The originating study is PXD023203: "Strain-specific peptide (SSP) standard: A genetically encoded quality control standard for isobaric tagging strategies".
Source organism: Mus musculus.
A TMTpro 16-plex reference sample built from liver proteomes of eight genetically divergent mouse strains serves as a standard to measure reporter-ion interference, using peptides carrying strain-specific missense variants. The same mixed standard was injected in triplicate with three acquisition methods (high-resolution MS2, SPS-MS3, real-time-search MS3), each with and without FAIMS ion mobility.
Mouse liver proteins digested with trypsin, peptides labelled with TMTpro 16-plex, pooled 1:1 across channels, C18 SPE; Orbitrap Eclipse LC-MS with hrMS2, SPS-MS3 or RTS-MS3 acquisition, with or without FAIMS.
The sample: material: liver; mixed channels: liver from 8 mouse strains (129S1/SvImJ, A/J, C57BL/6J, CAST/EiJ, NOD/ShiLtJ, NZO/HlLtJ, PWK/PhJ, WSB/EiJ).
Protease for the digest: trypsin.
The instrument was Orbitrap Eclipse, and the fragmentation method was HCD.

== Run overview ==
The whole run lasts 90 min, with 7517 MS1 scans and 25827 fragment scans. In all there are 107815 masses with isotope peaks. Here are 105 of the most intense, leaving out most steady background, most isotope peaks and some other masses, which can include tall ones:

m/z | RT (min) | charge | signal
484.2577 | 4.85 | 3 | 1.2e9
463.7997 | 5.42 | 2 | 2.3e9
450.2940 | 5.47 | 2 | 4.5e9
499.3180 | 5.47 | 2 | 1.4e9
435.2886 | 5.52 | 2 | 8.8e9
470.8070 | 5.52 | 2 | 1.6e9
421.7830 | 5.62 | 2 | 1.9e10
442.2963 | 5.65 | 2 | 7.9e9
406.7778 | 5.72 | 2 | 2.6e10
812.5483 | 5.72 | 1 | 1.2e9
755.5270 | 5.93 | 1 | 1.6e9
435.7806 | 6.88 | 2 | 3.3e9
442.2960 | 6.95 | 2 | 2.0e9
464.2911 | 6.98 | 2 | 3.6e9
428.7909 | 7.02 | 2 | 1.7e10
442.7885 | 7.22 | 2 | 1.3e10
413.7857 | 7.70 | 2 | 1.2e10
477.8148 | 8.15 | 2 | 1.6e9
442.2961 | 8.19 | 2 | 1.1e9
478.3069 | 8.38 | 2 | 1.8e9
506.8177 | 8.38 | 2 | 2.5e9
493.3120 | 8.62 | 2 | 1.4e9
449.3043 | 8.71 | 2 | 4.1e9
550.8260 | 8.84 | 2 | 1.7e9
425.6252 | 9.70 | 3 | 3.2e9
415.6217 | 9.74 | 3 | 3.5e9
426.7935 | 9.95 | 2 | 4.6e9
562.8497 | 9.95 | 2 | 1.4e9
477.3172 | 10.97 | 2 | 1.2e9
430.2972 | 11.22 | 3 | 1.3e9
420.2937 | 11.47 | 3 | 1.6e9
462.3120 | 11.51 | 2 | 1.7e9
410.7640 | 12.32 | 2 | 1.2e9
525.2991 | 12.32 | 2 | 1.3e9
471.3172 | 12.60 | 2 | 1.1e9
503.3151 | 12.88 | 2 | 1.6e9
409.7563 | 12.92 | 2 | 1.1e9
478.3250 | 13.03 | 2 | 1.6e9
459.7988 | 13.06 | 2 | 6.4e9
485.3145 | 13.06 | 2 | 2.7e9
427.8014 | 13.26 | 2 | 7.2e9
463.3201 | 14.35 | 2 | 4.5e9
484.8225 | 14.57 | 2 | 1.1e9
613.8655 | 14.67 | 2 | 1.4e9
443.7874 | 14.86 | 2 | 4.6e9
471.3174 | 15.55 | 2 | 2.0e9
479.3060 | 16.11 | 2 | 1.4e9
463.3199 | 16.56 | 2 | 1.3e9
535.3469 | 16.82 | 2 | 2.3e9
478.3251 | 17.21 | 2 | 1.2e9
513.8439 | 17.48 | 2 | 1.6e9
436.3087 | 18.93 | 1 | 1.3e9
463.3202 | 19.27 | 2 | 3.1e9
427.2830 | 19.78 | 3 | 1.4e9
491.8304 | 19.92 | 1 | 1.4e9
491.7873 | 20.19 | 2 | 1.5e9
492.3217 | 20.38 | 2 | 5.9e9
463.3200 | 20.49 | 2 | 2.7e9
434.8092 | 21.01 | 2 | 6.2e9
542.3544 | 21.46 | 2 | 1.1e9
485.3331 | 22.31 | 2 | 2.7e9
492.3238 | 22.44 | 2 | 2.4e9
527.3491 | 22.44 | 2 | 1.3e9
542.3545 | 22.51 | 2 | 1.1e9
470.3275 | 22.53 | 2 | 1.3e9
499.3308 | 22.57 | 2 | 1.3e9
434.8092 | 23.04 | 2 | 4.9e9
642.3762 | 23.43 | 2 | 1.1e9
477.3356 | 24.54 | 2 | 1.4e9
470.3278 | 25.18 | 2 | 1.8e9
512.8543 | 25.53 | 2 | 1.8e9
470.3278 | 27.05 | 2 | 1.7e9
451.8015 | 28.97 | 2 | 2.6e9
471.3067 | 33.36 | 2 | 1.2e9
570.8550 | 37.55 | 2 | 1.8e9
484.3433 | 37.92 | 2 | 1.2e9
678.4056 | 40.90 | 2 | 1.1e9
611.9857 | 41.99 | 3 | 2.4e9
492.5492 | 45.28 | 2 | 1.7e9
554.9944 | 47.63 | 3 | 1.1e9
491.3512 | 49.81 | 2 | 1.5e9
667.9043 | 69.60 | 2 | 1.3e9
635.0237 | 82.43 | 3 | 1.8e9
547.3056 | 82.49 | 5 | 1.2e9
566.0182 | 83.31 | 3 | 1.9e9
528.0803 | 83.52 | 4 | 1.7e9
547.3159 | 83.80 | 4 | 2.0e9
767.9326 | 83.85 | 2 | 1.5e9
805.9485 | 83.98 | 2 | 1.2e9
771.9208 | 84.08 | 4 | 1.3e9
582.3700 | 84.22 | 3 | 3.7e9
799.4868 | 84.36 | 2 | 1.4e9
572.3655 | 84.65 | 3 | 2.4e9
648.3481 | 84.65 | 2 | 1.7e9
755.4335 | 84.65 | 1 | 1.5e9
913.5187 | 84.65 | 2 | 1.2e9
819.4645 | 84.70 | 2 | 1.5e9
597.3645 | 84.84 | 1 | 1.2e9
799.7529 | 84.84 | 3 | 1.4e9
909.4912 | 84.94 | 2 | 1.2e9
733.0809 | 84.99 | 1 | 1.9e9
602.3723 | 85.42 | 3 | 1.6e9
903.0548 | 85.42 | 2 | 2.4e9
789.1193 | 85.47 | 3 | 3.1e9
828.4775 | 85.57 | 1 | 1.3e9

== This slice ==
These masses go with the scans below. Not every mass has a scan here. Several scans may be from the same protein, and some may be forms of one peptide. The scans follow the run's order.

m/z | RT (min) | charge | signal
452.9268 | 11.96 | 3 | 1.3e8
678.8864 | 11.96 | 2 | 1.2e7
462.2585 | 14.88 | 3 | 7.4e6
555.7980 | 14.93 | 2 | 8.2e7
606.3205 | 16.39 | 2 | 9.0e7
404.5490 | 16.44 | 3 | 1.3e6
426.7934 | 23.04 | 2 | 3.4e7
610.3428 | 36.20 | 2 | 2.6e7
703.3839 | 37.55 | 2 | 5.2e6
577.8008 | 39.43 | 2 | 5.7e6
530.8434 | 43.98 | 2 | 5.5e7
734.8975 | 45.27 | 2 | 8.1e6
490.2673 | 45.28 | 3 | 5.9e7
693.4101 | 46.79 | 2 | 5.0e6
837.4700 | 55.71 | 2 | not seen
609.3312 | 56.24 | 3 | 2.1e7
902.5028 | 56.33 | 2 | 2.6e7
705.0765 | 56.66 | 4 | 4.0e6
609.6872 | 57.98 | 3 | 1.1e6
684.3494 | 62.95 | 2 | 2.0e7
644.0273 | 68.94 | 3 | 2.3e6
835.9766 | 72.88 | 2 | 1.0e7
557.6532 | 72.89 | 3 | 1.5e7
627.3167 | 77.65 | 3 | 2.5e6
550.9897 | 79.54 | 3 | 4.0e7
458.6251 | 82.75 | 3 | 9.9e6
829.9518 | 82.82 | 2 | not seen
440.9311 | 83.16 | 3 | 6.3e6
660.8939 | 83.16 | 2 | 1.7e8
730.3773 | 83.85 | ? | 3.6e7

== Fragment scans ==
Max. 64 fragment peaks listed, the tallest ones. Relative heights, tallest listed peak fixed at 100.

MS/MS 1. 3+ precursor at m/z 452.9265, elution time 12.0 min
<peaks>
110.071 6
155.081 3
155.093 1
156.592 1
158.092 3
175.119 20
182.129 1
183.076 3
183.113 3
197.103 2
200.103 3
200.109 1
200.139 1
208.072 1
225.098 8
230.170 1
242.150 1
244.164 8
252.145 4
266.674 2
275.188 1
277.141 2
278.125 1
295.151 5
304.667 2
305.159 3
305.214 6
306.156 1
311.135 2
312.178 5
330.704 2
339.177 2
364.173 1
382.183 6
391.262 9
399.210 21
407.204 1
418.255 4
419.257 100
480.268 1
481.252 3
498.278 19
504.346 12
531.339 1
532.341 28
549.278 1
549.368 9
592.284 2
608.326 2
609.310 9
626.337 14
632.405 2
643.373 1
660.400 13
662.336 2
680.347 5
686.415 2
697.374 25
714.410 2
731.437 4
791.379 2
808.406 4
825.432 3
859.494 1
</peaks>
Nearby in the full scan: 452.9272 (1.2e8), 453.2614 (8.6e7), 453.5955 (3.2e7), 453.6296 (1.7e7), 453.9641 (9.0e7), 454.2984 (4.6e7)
Ions assigned: {"175.119": "y(1)", "312.178": "y(2)", "156.592": "y(2)++", "399.210": "y(3)", "200.109": "y(3)++", "498.278": "y(4)", "626.337": "y(5)", "697.374": "y(6)", "825.432": "y(7)", "419.257": "b(1)", "532.341": "b(2)", "660.400": "b(3)", "731.437": "b(4)", "859.494": "b(5)", "158.092": "y(1)-NH3", "295.151": "y(2)-NH3", "382.183": "y(3)-NH3", "480.268": "y(4)-H2O", "481.252": "y(4)-NH3", "608.326": "y(5)-H2O", "609.310": "y(5)-NH3", "304.667": "y(5)-H2O++", "305.159": "y(5)-NH3++", "680.347": "y(6)-NH3", "808.406": "y(7)-NH3", "643.373": "b(3)-NH3", "714.410": "b(4)-NH3", "391.262": "a(1)", "504.346": "a(2)", "632.405": "a(3)", "197.103": "internal SH-CO", "200.103": "internal QA", "225.098": "internal SH", "242.150": "internal LQ", "110.071": "imm(H)", "305.214": "whole tag"}
Sequence: (tmtpro)-NLQAQVSHR
Reliability: 99%
Source protein: Peroxisomal acyl-coenzyme A oxidase 1 (Acox1, Q9R0H0)

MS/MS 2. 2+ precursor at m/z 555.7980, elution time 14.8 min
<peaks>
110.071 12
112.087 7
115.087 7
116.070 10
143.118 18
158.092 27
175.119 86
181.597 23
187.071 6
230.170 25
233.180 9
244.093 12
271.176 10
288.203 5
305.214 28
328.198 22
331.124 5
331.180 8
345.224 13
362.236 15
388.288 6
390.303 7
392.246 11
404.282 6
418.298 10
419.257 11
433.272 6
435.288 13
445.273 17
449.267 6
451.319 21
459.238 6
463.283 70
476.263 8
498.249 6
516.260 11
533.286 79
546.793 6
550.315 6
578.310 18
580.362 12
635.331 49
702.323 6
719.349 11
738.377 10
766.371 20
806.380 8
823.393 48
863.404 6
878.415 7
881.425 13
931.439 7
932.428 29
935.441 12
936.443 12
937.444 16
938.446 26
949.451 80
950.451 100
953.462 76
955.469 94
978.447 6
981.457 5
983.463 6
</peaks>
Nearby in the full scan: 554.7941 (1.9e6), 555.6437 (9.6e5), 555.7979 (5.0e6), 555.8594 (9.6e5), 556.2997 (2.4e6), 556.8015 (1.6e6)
Ions assigned: {"175.119": "y(1)", "288.203": "y(2)", "345.224": "y(3)", "476.263": "y(4)", "533.286": "y(5)", "719.349": "y(7)", "392.246": "b(1)", "449.267": "b(2)", "578.310": "b(3)", "635.331": "b(4)", "766.371": "b(5)", "823.393": "b(6)", "158.092": "y(1)-NH3", "271.176": "y(2)-NH3", "328.198": "y(3)-NH3", "459.238": "y(4)-NH3", "516.260": "y(5)-NH3", "702.323": "y(7)-NH3", "550.315": "a(3)", "738.377": "a(5)", "546.793": "precursor-H2O++", "244.093": "internal GEG", "112.087": "imm(R-NH3)", "305.214": "whole tag"}
Sequence: (tmtpro)-SGEGMGIR
Reliability: 99%
Source protein: Pyruvate carboxylase, mitochondrial (Pc, Q05920)

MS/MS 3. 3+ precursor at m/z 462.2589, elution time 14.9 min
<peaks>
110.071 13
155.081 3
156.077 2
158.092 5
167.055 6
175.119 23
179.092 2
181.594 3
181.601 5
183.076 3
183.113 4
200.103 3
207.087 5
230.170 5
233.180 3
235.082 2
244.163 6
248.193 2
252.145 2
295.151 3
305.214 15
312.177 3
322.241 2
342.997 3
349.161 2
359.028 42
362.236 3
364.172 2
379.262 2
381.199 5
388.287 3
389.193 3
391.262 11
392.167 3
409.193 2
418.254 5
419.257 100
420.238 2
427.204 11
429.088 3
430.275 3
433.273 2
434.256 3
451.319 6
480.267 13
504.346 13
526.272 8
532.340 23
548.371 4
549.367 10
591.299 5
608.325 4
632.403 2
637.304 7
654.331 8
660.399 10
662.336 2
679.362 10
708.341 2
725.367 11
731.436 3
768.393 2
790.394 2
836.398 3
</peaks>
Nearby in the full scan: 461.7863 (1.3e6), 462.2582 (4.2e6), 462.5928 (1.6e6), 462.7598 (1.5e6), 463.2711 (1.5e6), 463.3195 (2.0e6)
Against scan 1, this peptide measures about 28.00 Da heavier. Recurring here: scan 1's b(1), b(2), b(3), b(4), y(1) and y(2). Shifted by that mass: that scan's y(3) to 427.204, y(4) to 526.272, y(5) to 654.331, y(6) to 725.367.
Ions assigned: {"175.119": "y(1)", "312.177": "y(2)", "427.204": "y(3)", "526.272": "y(4)", "654.331": "y(5)", "725.367": "y(6)", "419.257": "b(1)", "532.340": "b(2)", "660.399": "b(3)", "731.436": "b(4)", "158.092": "y(1)-NH3", "295.151": "y(2)-NH3", "409.193": "y(3)-H2O", "637.304": "y(5)-NH3", "708.341": "y(6)-NH3", "836.398": "y(7)-NH3", "391.262": "a(1)", "504.346": "a(2)", "632.403": "a(3)", "200.103": "internal QA", "110.071": "imm(H)", "305.214": "whole tag"}
Sequence: (tmtpro)-NLQAQVS(fo)HR
Reliability: 90%
Source protein: Peroxisomal acyl-coenzyme A oxidase 1 (Acox1, Q9R0H0)

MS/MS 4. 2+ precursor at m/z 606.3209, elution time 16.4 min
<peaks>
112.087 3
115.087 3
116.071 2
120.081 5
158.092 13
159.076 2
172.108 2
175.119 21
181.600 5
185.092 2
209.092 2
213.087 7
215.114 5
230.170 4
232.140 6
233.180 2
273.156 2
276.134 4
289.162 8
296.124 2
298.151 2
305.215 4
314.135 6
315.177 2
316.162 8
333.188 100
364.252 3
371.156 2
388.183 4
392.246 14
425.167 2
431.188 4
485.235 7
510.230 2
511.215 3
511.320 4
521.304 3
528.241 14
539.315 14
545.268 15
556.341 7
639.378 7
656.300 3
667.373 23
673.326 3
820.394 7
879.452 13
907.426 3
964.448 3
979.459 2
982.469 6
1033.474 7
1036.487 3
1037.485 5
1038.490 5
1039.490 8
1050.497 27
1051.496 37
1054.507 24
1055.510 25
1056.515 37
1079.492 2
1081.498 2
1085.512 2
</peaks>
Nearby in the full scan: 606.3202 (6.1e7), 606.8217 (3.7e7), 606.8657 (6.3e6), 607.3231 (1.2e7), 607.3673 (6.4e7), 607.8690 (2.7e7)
Ions assigned: {"175.119": "y(1)", "232.140": "y(2)", "333.188": "y(3)", "545.268": "y(5)", "673.326": "y(6)", "820.394": "y(7)", "392.246": "b(1)", "539.315": "b(2)", "667.373": "b(3)", "879.452": "b(5)", "158.092": "y(1)-NH3", "215.114": "y(2)-NH3", "315.177": "y(3)-H2O", "316.162": "y(3)-NH3", "431.188": "y(4)-NH3", "528.241": "y(5)-NH3", "656.300": "y(6)-NH3", "521.304": "b(2)-H2O", "364.252": "a(1)", "511.320": "a(2)", "639.378": "a(3)", "159.076": "internal TG", "185.092": "internal PD-CO", "213.087": "internal PD", "276.134": "internal FQ", "296.124": "internal PDT-H2O", "314.135": "internal PDT", "371.156": "internal PDTG", "112.087": "imm(R-NH3)", "120.081": "imm(F)", "305.215": "whole tag"}
Sequence: (tmtpro)-SFQPDTGR
Reliability: 99%
Source protein: Pyruvate carboxylase, mitochondrial (Pc, Q05920)

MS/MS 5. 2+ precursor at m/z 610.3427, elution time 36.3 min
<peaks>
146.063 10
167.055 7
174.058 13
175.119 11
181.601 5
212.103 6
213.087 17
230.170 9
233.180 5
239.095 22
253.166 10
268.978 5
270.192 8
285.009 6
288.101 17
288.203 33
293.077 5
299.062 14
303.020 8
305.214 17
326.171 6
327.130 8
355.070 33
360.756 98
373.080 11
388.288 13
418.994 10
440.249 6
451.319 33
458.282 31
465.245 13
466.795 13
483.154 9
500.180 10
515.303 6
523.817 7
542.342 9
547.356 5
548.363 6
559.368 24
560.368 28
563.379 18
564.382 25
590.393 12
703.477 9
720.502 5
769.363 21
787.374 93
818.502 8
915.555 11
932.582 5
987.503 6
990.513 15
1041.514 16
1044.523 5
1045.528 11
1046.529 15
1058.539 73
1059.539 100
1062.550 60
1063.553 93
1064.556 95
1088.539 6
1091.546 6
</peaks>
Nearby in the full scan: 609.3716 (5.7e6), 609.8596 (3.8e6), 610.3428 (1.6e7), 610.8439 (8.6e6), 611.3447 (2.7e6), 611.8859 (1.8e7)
Ions assigned: {"451.319": "y(1)", "720.502": "y(3)", "932.582": "y(5)", "466.795": "y(5)++", "523.817": "y(6)++", "174.058": "b(1)", "288.101": "b(2)", "500.180": "b(4)", "769.363": "b(6)", "590.393": "y(2)-NH3", "703.477": "y(3)-NH3", "818.502": "y(4)-NH3", "915.555": "y(5)-NH3", "458.282": "y(5)-NH3++", "515.303": "y(6)-NH3++", "483.154": "b(4)-NH3", "146.063": "a(1)", "305.214": "whole tag"}
Sequence: (ac)-MNPDLRK(tmtpro)
Reliability: 98%
Source protein: Peroxisomal acyl-coenzyme A oxidase 1 (Acox1, Q9R0H0)

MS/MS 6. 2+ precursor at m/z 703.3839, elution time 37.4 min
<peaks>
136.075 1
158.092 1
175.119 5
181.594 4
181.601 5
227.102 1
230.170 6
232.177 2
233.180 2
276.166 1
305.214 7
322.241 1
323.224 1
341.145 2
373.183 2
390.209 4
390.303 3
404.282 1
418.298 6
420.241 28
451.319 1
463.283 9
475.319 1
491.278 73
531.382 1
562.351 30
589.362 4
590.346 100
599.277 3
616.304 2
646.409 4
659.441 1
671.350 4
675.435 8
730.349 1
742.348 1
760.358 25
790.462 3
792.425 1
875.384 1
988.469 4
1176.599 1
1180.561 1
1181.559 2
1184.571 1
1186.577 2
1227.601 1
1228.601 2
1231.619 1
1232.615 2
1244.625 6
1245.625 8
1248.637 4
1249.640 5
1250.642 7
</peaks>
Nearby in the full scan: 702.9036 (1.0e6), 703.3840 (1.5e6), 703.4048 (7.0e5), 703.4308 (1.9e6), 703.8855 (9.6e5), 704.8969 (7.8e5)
Ions assigned: {"175.119": "y(1)", "276.166": "y(2)", "390.209": "y(3)", "616.304": "y(5)", "760.358": "y(7)", "875.384": "y(8)", "988.469": "y(9)", "418.298": "b(1)", "531.382": "b(2)", "646.409": "b(3)", "790.462": "b(5)", "158.092": "y(1)-NH3", "373.183": "y(3)-NH3", "599.277": "y(5)-NH3", "742.348": "y(7)-H2O", "390.303": "a(1)", "305.214": "whole tag"}
Sequence: (tmtpro)-ILDGSPENTR
Reliability: 99%
Source protein: Peroxisomal acyl-coenzyme A oxidase 1 (Acox1, Q9R0H0)

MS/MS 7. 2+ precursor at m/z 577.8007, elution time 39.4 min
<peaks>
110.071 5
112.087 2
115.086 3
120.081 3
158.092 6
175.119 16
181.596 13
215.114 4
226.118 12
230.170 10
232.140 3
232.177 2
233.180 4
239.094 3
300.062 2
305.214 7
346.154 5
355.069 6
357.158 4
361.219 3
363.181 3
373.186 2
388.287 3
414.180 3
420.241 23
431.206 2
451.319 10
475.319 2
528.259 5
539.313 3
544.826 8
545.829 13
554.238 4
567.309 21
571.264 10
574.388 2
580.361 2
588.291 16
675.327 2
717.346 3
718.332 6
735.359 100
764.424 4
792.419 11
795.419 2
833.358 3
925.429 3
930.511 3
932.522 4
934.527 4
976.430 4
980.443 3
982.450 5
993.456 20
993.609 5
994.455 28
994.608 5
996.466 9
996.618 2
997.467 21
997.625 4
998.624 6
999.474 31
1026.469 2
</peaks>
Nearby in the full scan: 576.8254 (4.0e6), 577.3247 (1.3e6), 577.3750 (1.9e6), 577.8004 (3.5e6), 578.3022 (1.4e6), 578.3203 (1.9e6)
Ions assigned: {"175.119": "y(1)", "232.140": "y(2)", "363.181": "y(3)", "588.291": "y(5)", "735.359": "y(6)", "420.241": "b(1)", "567.309": "b(2)", "792.419": "b(4)", "158.092": "y(1)-NH3", "215.114": "y(2)-NH3", "346.154": "y(3)-NH3", "571.264": "y(5)-NH3", "718.332": "y(6)-NH3", "539.313": "a(2)", "764.424": "a(4)", "226.118": "internal PQ", "357.158": "internal PQM", "373.186": "internal FPQ", "414.180": "internal PQMG", "112.087": "imm(R-NH3)", "120.081": "imm(F)", "305.214": "whole tag"}
Sequence: (tmtpro)-DFPQMGR
Reliability: 99%
Source protein: Eukaryotic peptide chain release factor GTP-binding subunit ERF3A (Gspt1, Q8R050) (or a close relative)

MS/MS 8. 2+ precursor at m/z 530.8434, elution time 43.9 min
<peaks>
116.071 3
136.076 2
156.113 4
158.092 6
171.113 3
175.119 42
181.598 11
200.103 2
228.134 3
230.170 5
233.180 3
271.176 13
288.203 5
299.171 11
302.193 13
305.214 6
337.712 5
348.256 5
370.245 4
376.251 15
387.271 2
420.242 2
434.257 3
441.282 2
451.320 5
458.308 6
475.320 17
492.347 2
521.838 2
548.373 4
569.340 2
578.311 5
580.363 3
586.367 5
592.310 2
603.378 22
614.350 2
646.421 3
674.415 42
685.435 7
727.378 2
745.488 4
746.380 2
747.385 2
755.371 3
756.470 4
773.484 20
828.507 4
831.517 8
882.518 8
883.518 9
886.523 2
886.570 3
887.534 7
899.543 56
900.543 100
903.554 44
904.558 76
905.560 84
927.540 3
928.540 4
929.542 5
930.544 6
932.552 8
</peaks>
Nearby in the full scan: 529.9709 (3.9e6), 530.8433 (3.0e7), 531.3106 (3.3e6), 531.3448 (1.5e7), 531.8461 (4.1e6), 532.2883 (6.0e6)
Ions assigned: {"175.119": "y(1)", "288.203": "y(2)", "387.271": "y(3)", "458.308": "y(4)", "586.367": "y(5)", "685.435": "y(6)", "376.251": "b(1)", "475.320": "b(2)", "603.378": "b(3)", "674.415": "b(4)", "773.484": "b(5)", "886.570": "b(6)", "158.092": "y(1)-NH3", "271.176": "y(2)-NH3", "370.245": "y(3)-NH3", "441.282": "y(4)-NH3", "569.340": "y(5)-NH3", "348.256": "a(1)", "646.421": "a(4)", "745.488": "a(5)", "521.838": "precursor-H2O++", "299.171": "internal VQA", "305.214": "whole tag"}
Sequence: (tmtpro)-AVQAVLR
Reliability: 99%
Source protein: Peroxisomal acyl-coenzyme A oxidase 1 (Acox1, Q9R0H0) (or a close relative)

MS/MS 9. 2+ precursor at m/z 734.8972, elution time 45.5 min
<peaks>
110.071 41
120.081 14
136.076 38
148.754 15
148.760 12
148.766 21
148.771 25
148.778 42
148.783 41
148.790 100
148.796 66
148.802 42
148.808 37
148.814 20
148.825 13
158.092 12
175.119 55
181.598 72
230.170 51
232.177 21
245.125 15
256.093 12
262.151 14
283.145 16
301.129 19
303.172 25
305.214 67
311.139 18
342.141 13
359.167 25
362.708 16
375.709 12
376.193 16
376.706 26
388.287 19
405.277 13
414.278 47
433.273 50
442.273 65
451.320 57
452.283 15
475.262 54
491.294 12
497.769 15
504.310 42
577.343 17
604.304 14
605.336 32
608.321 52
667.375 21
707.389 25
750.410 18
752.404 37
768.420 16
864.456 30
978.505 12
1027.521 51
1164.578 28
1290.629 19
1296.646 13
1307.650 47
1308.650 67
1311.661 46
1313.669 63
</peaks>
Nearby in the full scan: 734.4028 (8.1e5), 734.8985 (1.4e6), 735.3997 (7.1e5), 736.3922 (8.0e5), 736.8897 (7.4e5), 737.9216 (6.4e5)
Ions assigned: {"175.119": "y(1)", "262.151": "y(2)", "376.193": "y(3)", "475.262": "y(4)", "604.304": "y(5)", "864.456": "y(7)", "1027.521": "y(8)", "442.273": "b(1)", "605.336": "b(2)", "752.404": "b(3)", "497.769": "b(5)++", "158.092": "y(1)-NH3", "245.125": "y(2)-NH3", "359.167": "y(3)-NH3", "414.278": "a(1)", "577.343": "a(2)", "110.071": "imm(H)", "120.081": "imm(F)", "136.076": "imm(Y)", "305.214": "whole tag"}
Sequence: (tmtpro)-HYFIEVNSR
Reliability: 99%
Source protein: Pyruvate carboxylase, mitochondrial (Pc, Q05920)

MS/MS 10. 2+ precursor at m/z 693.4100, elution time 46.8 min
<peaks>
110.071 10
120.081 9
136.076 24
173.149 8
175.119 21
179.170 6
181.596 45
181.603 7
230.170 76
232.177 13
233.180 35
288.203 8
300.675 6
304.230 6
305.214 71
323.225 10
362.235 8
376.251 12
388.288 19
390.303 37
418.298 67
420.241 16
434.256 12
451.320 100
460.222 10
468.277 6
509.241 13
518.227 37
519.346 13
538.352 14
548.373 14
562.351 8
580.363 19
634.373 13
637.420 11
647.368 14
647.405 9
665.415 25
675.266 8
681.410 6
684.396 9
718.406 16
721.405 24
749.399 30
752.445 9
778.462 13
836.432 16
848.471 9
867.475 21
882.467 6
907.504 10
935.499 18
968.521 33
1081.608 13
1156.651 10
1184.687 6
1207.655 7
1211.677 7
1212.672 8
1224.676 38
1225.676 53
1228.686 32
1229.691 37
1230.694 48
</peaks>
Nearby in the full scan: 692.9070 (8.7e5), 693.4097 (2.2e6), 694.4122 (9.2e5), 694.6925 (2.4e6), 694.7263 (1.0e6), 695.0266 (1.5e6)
Ions assigned: {"451.320": "y(1)", "538.352": "y(2)", "637.420": "y(3)", "752.445": "y(4)", "867.475": "y(5)", "968.521": "y(6)", "418.298": "b(1)", "519.346": "b(2)", "634.373": "b(3)", "749.399": "b(4)", "848.471": "b(5)", "935.499": "b(6)", "390.303": "a(1)", "721.405": "a(4)", "907.504": "a(6)", "305.214": "whole tag"}
Sequence: (tmtpro)-LTDDVSK(tmtpro)
Reliability: 55%
Lower-ranked matches: (tmtpro)-LTS(fo)DSVK(tmtpro) (25%); another sequence or form (20%)
More than one sequence is compatible with the scan.
Source protein: Phosphatidylcholine translocator ABCB4 (Abcb4, P21440) (or a close relative), if the peptide is right

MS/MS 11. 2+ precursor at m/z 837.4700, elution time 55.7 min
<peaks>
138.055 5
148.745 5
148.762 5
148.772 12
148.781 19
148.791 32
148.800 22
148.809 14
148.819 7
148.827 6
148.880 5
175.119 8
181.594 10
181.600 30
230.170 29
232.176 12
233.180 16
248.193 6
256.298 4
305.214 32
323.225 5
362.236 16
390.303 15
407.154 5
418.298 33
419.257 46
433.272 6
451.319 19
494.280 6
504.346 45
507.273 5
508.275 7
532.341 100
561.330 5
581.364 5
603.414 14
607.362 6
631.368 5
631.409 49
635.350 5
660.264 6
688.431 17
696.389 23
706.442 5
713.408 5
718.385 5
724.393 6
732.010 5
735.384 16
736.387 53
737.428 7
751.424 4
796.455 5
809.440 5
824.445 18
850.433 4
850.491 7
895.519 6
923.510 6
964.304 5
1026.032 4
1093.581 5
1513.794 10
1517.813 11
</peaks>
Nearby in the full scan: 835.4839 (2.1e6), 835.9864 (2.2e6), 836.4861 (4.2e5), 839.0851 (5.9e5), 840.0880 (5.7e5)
Ions assigned: {"451.319": "y(1)", "751.424": "y(4)", "850.491": "y(5)", "1093.581": "y(7)", "418.298": "b(1)", "581.364": "b(2)", "696.389": "b(3)", "824.445": "b(4)", "923.510": "b(5)", "390.303": "a(1)", "796.455": "a(4)", "895.519": "a(5)", "305.214": "whole tag"}
Sequence: (tmtpro)-IYDQVQS(fo)GK(tmtpro)
Reliability: 40%
Lower-ranked matches: another sequence or form (60%)
Source protein: Peroxisomal acyl-coenzyme A oxidase 1 (Acox1, Q9R0H0), if the peptide is right

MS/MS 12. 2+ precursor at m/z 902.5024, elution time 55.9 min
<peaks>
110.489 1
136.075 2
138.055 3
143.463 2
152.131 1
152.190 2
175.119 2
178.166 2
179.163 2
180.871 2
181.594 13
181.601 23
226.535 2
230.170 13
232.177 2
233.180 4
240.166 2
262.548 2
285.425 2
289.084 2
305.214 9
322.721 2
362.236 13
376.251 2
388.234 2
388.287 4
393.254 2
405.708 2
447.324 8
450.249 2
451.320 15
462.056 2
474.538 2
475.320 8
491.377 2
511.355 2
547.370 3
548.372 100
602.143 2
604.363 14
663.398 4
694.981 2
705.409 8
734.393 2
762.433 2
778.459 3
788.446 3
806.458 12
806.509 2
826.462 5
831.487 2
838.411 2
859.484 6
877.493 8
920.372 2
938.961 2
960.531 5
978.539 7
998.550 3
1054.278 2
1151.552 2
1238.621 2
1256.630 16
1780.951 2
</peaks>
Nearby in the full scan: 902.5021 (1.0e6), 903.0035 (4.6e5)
Ions assigned: {"451.320": "y(1)", "548.372": "y(2)", "663.398": "y(3)", "826.462": "y(4)", "998.550": "y(6)", "362.236": "b(1)", "475.320": "b(2)", "604.363": "b(3)", "705.409": "b(4)", "806.458": "b(5)", "877.493": "b(6)", "978.539": "b(7)", "1256.630": "b(9)", "788.446": "b(5)-H2O", "859.484": "b(6)-H2O", "960.531": "b(7)-H2O", "1238.621": "b(9)-H2O", "447.324": "a(2)", "778.459": "a(5)", "136.075": "imm(Y)", "305.214": "whole tag"}
Sequence: (tmtpro)-GLETTATYDPK(tmtpro)
Reliability: 99%
Source protein: Peroxisomal acyl-coenzyme A oxidase 1 (Acox1, Q9R0H0)

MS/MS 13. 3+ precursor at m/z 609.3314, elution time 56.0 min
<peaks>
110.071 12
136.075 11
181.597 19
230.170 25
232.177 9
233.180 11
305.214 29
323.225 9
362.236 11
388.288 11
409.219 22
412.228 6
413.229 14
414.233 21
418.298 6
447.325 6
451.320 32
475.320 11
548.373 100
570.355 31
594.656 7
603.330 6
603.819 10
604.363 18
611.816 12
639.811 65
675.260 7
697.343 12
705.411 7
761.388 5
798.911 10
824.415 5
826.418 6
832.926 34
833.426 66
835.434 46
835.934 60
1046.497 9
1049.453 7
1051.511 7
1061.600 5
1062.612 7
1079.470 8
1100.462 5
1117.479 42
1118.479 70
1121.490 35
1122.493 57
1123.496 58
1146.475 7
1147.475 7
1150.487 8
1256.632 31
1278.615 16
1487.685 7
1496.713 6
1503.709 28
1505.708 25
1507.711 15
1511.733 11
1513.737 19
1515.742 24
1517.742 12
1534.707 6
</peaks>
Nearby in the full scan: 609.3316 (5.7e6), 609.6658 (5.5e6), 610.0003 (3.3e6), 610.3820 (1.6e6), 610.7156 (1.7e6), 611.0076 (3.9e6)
Relative to scan 12, the neutral mass is about 21.98 Da heavier. Shared peaks include scan 12's b(1), b(2), b(3), b(4), y(1) and y(2). Moved by the same mass: scan 12's b(9) to 1278.615.
Ions assigned: {"451.320": "y(1)", "548.373": "y(2)", "611.816": "y(8)++", "362.236": "b(1)", "475.320": "b(2)", "604.363": "b(3)", "705.411": "b(4)", "1278.615": "b(9)", "447.325": "a(2)", "603.330": "precursor-H2O+++", "136.075": "imm(Y)", "305.214": "whole tag"}
Sequence: (tmtpro)-GLETTATYDPK(tmtpro) plus a sodium ion in place of a proton (+21.982 Da), site not determined
Reliability: 90%
Source protein: Peroxisomal acyl-coenzyme A oxidase 1 (Acox1, Q9R0H0)

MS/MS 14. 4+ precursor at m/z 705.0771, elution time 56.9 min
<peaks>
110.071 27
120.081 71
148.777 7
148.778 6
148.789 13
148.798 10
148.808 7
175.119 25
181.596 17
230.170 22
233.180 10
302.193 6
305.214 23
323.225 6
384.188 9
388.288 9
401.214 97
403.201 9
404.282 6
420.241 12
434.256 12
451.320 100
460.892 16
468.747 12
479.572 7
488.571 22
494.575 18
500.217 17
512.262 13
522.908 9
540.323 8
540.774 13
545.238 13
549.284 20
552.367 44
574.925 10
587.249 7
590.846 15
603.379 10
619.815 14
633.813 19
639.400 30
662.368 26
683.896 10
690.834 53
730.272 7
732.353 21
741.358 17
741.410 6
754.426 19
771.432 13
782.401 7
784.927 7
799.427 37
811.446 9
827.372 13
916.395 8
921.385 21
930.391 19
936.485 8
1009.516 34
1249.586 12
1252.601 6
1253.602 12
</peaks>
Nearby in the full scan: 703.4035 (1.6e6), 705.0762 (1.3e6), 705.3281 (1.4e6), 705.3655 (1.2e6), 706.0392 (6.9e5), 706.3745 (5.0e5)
Ions assigned: none made
Sequence: unknown

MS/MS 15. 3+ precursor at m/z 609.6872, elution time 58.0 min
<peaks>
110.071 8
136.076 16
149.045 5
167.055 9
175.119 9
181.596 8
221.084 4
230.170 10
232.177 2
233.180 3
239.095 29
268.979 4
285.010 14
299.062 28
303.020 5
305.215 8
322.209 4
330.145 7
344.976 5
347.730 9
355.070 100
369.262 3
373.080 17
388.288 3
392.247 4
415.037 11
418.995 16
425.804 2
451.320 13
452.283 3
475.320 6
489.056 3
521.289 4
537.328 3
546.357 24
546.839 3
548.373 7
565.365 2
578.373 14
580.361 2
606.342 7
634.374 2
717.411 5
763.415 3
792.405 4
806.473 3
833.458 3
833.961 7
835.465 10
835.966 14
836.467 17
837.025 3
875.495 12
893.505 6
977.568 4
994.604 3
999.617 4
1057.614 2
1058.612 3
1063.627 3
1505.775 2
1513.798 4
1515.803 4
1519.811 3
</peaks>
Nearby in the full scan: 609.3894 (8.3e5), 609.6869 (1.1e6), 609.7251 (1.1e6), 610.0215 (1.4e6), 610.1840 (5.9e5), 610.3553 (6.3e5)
Ions assigned: {"175.119": "y(1)", "347.730": "y(3)++", "546.839": "y(7)++", "392.247": "b(1)", "606.342": "b(3)", "792.405": "b(5)", "305.215": "whole tag"}
Sequence: (tmtpro)-SVDEGLLDSK(tmtpro)R
Reliability: 90%
Source protein: Guanidino acid hydrolase, mitochondrial (Agmat, A2AS89)

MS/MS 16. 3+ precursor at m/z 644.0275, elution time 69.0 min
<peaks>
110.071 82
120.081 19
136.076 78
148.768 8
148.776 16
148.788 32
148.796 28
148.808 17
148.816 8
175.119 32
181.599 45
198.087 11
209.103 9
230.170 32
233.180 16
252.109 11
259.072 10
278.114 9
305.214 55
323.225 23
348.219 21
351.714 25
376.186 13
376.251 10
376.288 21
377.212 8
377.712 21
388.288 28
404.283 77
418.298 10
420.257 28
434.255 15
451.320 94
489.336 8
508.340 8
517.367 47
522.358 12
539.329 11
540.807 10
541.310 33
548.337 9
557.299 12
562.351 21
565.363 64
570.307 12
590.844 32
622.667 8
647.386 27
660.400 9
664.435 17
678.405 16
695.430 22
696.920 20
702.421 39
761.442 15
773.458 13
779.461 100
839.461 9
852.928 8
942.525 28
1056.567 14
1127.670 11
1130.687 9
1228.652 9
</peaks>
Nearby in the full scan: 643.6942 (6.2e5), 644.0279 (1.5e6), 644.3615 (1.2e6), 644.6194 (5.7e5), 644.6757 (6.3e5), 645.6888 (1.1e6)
Ions assigned: {"451.320": "y(1)", "565.363": "y(2)", "702.421": "y(3)", "351.714": "y(3)++", "773.458": "y(4)", "404.283": "b(1)", "517.367": "b(2)", "664.435": "b(3)", "779.461": "b(4)", "942.525": "b(5)", "1056.567": "b(6)", "1228.652": "b(8)", "548.337": "y(2)-NH3", "376.288": "a(1)", "209.103": "internal AH", "252.109": "internal HN", "278.114": "internal YN", "376.186": "internal IFD", "110.071": "imm(H)", "120.081": "imm(F)", "136.076": "imm(Y)", "305.214": "whole tag"}
Sequence: (tmtpro)-VIFDYNTAHNK(tmtpro)
Reliability: 99%
Source protein: E3 ubiquitin/ISG15 ligase TRIM25 (Trim25, Q61510)

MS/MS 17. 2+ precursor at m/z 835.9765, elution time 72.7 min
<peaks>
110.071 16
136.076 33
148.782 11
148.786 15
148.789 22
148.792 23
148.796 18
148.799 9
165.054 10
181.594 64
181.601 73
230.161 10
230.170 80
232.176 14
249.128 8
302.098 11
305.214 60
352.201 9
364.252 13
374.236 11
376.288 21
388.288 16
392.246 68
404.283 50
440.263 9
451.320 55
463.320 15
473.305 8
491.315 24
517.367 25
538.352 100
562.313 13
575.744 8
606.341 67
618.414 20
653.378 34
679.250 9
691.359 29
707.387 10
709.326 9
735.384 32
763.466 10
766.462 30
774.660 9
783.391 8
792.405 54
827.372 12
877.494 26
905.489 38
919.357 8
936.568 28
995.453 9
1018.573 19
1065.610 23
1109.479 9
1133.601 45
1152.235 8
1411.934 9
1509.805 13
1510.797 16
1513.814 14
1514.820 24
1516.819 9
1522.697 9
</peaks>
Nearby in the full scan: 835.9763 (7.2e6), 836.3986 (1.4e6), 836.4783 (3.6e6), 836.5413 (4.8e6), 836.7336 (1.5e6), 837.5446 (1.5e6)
Relative to scan 15, the neutral mass is about 156.10 Da lighter. Recurring here: scan 15's b(1), b(3) and b(5).
Ions assigned: {"451.320": "y(1)", "538.352": "y(2)", "653.378": "y(3)", "766.462": "y(4)", "936.568": "y(6)", "1065.610": "y(7)", "392.246": "b(1)", "491.315": "b(2)", "606.341": "b(3)", "735.384": "b(4)", "792.405": "b(5)", "905.489": "b(6)", "1018.573": "b(7)", "1133.601": "b(8)", "473.305": "b(2)-H2O", "364.252": "a(1)", "463.320": "a(2)", "707.387": "a(4)", "877.494": "a(6)", "302.098": "internal DEG", "305.214": "whole tag"}
Sequence: (tmtpro)-SVDEGLLDSK(tmtpro)
Reliability: 99%
Source protein: Guanidino acid hydrolase, mitochondrial (Agmat, A2AS89)

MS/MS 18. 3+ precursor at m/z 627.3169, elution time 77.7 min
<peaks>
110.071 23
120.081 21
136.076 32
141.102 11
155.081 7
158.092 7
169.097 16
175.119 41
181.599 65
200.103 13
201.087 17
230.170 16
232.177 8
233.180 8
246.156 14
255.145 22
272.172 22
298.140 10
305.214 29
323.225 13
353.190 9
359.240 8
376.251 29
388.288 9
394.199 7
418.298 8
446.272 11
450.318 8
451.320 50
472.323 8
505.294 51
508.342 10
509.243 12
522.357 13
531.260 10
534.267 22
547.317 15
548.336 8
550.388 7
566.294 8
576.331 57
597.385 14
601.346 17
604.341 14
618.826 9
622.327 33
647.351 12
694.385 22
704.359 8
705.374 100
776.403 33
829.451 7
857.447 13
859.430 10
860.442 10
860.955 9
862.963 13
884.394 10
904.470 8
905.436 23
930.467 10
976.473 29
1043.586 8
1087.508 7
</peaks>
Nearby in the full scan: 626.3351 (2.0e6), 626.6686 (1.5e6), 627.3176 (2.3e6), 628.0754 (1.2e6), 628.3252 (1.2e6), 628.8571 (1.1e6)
Ions assigned: {"175.119": "y(1)", "272.172": "y(2)", "534.267": "y(4)", "647.351": "y(5)", "905.436": "y(7)", "976.473": "y(8)", "376.251": "b(1)", "505.294": "b(2)", "576.331": "b(3)", "705.374": "b(4)", "776.403": "b(5)", "904.470": "b(6)", "158.092": "y(1)-NH3", "255.145": "y(2)-NH3", "548.336": "a(3)", "200.103": "internal AQ", "201.087": "internal EA", "120.081": "imm(F)", "305.214": "whole tag"}
Sequence: (tmtpro)-AEAEAQAEELS(fo)FPR
Reliability: 90%
Source protein: Pyruvate carboxylase, mitochondrial (Pc, Q05920)

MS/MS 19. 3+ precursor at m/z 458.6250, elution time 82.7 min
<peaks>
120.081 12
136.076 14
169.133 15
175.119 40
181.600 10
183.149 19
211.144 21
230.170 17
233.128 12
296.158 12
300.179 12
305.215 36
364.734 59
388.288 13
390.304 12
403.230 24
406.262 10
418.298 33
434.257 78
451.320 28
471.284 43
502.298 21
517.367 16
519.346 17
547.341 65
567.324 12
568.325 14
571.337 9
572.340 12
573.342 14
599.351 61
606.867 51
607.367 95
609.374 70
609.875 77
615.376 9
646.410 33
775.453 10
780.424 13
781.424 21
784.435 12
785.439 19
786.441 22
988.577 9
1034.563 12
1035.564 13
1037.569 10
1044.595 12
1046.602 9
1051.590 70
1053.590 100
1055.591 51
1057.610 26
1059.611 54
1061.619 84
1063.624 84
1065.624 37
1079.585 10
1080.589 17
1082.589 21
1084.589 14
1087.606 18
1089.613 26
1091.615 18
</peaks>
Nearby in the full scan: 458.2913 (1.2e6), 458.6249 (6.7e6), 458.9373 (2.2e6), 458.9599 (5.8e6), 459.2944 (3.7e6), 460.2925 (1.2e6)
Ions assigned: none made
Sequence: none found

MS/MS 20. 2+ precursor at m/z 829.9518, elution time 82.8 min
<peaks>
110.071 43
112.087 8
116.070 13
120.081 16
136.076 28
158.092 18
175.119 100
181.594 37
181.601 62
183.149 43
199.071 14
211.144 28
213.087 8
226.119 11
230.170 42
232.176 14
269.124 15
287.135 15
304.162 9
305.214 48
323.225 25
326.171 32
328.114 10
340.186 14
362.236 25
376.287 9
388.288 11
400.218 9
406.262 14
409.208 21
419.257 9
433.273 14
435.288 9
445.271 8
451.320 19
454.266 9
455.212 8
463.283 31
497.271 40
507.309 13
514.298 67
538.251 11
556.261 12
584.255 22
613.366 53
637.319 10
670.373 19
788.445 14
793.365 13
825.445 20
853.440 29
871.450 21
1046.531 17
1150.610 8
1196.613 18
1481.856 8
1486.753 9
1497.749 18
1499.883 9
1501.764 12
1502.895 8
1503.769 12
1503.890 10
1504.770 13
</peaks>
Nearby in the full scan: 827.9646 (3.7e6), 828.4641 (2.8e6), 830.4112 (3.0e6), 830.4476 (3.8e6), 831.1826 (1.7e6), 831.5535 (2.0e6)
Ions assigned: {"175.119": "y(1)", "304.162": "y(2)", "514.298": "y(4)", "613.366": "y(5)", "871.450": "y(7)", "1196.613": "y(10)", "362.236": "b(1)", "463.283": "b(2)", "788.445": "b(5)", "1046.531": "b(7)", "158.092": "y(1)-NH3", "287.135": "y(2)-NH3", "400.218": "y(3)-NH3", "497.271": "y(4)-NH3", "853.440": "y(7)-H2O", "445.271": "b(2)-H2O", "435.288": "a(2)", "326.171": "internal PLD", "340.186": "internal PLE", "455.212": "internal PLDT(fo)", "584.255": "internal PLDT(fo)E", "112.087": "imm(R-NH3)", "305.214": "whole tag"}
Sequence: (tmtpro)-GTPLDT(fo)EVPLER
Reliability: 90%
Source protein: Pyruvate carboxylase, mitochondrial (Pc, Q05920)

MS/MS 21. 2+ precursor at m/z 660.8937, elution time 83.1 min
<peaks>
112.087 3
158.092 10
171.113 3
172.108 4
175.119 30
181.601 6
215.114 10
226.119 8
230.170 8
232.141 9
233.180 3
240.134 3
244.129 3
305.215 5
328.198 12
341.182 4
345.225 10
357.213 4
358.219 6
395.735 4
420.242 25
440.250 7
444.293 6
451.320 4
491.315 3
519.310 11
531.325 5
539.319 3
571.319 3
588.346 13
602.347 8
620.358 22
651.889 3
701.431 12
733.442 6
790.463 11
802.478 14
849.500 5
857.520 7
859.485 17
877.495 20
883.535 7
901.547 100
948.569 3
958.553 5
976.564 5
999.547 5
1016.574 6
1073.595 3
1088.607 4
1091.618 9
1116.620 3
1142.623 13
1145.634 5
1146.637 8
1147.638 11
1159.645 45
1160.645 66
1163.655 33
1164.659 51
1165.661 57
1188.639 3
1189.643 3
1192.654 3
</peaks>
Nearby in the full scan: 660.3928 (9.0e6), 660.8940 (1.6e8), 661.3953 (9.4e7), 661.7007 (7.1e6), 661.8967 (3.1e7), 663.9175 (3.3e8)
Ions assigned: {"175.119": "y(1)", "232.141": "y(2)", "345.225": "y(3)", "444.293": "y(4)", "531.325": "y(5)", "588.346": "y(6)", "701.431": "y(7)", "802.478": "y(8)", "901.547": "y(9)", "420.242": "b(1)", "519.310": "b(2)", "620.358": "b(3)", "733.442": "b(4)", "790.463": "b(5)", "877.495": "b(6)", "976.564": "b(7)", "158.092": "y(1)-NH3", "215.114": "y(2)-NH3", "328.198": "y(3)-NH3", "571.319": "y(6)-NH3", "883.535": "y(9)-H2O", "602.347": "b(3)-H2O", "859.485": "b(6)-H2O", "958.553": "b(7)-H2O", "491.315": "a(2)", "849.500": "a(6)", "948.569": "a(7)", "651.889": "precursor-H2O++", "171.113": "internal LG", "226.119": "internal GSV-H2O", "244.129": "internal GSV", "357.213": "internal LGSV", "112.087": "imm(R-NH3)", "305.215": "whole tag"}
Sequence: (tmtpro)-DVTLGSVLGR
Reliability: 99%
Source protein: Peroxisomal acyl-coenzyme A oxidase 1 (Acox1, Q9R0H0)

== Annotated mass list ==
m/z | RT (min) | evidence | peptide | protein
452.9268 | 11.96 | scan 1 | (tmtpro)-NLQAQVSHR | Acox1
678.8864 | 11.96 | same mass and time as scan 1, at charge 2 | (tmtpro)-NLQAQVSHR | Acox1
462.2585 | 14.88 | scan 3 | (tmtpro)-NLQAQVS(fo)HR | Acox1
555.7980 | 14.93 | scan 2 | (tmtpro)-SGEGMGIR | Pc
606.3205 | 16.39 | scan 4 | (tmtpro)-SFQPDTGR | Pc
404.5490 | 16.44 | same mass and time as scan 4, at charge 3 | (tmtpro)-SFQPDTGR | Pc
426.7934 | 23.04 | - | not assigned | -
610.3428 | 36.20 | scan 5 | (ac)-MNPDLRK(tmtpro) | Acox1
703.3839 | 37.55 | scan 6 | (tmtpro)-ILDGSPENTR | Acox1
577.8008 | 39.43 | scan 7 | (tmtpro)-DFPQMGR | Gspt1 (or a close relative)
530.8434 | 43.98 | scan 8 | (tmtpro)-AVQAVLR | Acox1 (or a close relative)
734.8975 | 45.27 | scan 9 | (tmtpro)-HYFIEVNSR | Pc
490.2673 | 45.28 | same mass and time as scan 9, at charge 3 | (tmtpro)-HYFIEVNSR | Pc
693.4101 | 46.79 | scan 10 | (tmtpro)-LTDDVSK(tmtpro) (uncertain) | Abcb4 (or a close relative), if the peptide is right
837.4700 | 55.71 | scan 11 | (tmtpro)-IYDQVQS(fo)GK(tmtpro) (only a guess) | Acox1, if the peptide is right
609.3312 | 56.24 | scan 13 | (tmtpro)-GLETTATYDPK(tmtpro) + a sodium ion in place of a proton (+21.982 Da) (site open) | Acox1
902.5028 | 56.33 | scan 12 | (tmtpro)-GLETTATYDPK(tmtpro) | Acox1
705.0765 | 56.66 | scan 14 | not assigned | -
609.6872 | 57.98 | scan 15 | (tmtpro)-SVDEGLLDSK(tmtpro)R | Agmat
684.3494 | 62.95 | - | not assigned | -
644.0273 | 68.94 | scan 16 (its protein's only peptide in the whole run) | (tmtpro)-VIFDYNTAHNK(tmtpro) | Trim25 (rests on one peptide)
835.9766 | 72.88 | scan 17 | (tmtpro)-SVDEGLLDSK(tmtpro) | Agmat
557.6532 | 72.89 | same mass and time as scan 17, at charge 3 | (tmtpro)-SVDEGLLDSK(tmtpro) | Agmat
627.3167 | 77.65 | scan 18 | (tmtpro)-AEAEAQAEELS(fo)FPR | Pc
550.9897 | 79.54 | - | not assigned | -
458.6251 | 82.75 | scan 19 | not assigned | -
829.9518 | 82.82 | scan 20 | (tmtpro)-GTPLDT(fo)EVPLER | Pc
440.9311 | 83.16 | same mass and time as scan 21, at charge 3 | (tmtpro)-DVTLGSVLGR | Acox1
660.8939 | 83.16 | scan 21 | (tmtpro)-DVTLGSVLGR | Acox1
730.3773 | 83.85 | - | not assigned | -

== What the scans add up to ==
- Scans 1, 3, 5, 6, 8, 12, 13 and 21: 6 peptides of Peroxisomal acyl-coenzyme A oxidase 1 (Acox1, Q9R0H0). These scans cover residues 1-7, 22-31, 149-159, 501-509, 550-556 and 614-623 of its 661 residues. 1 of the peptides could also come from a close relative. Scan 11 may belong here too.
- Scans 2, 4, 9, 18 and 20: 5 peptides of Pyruvate carboxylase, mitochondrial (Pc, Q05920). These scans cover residues 320-328, 386-393, 399-406, 819-830 and 929-942 of its 1178 residues.
- Scans 15 and 17: 2 peptides of Guanidino acid hydrolase, mitochondrial (Agmat, A2AS89). These scans cover residues 214-224 of its 358 residues.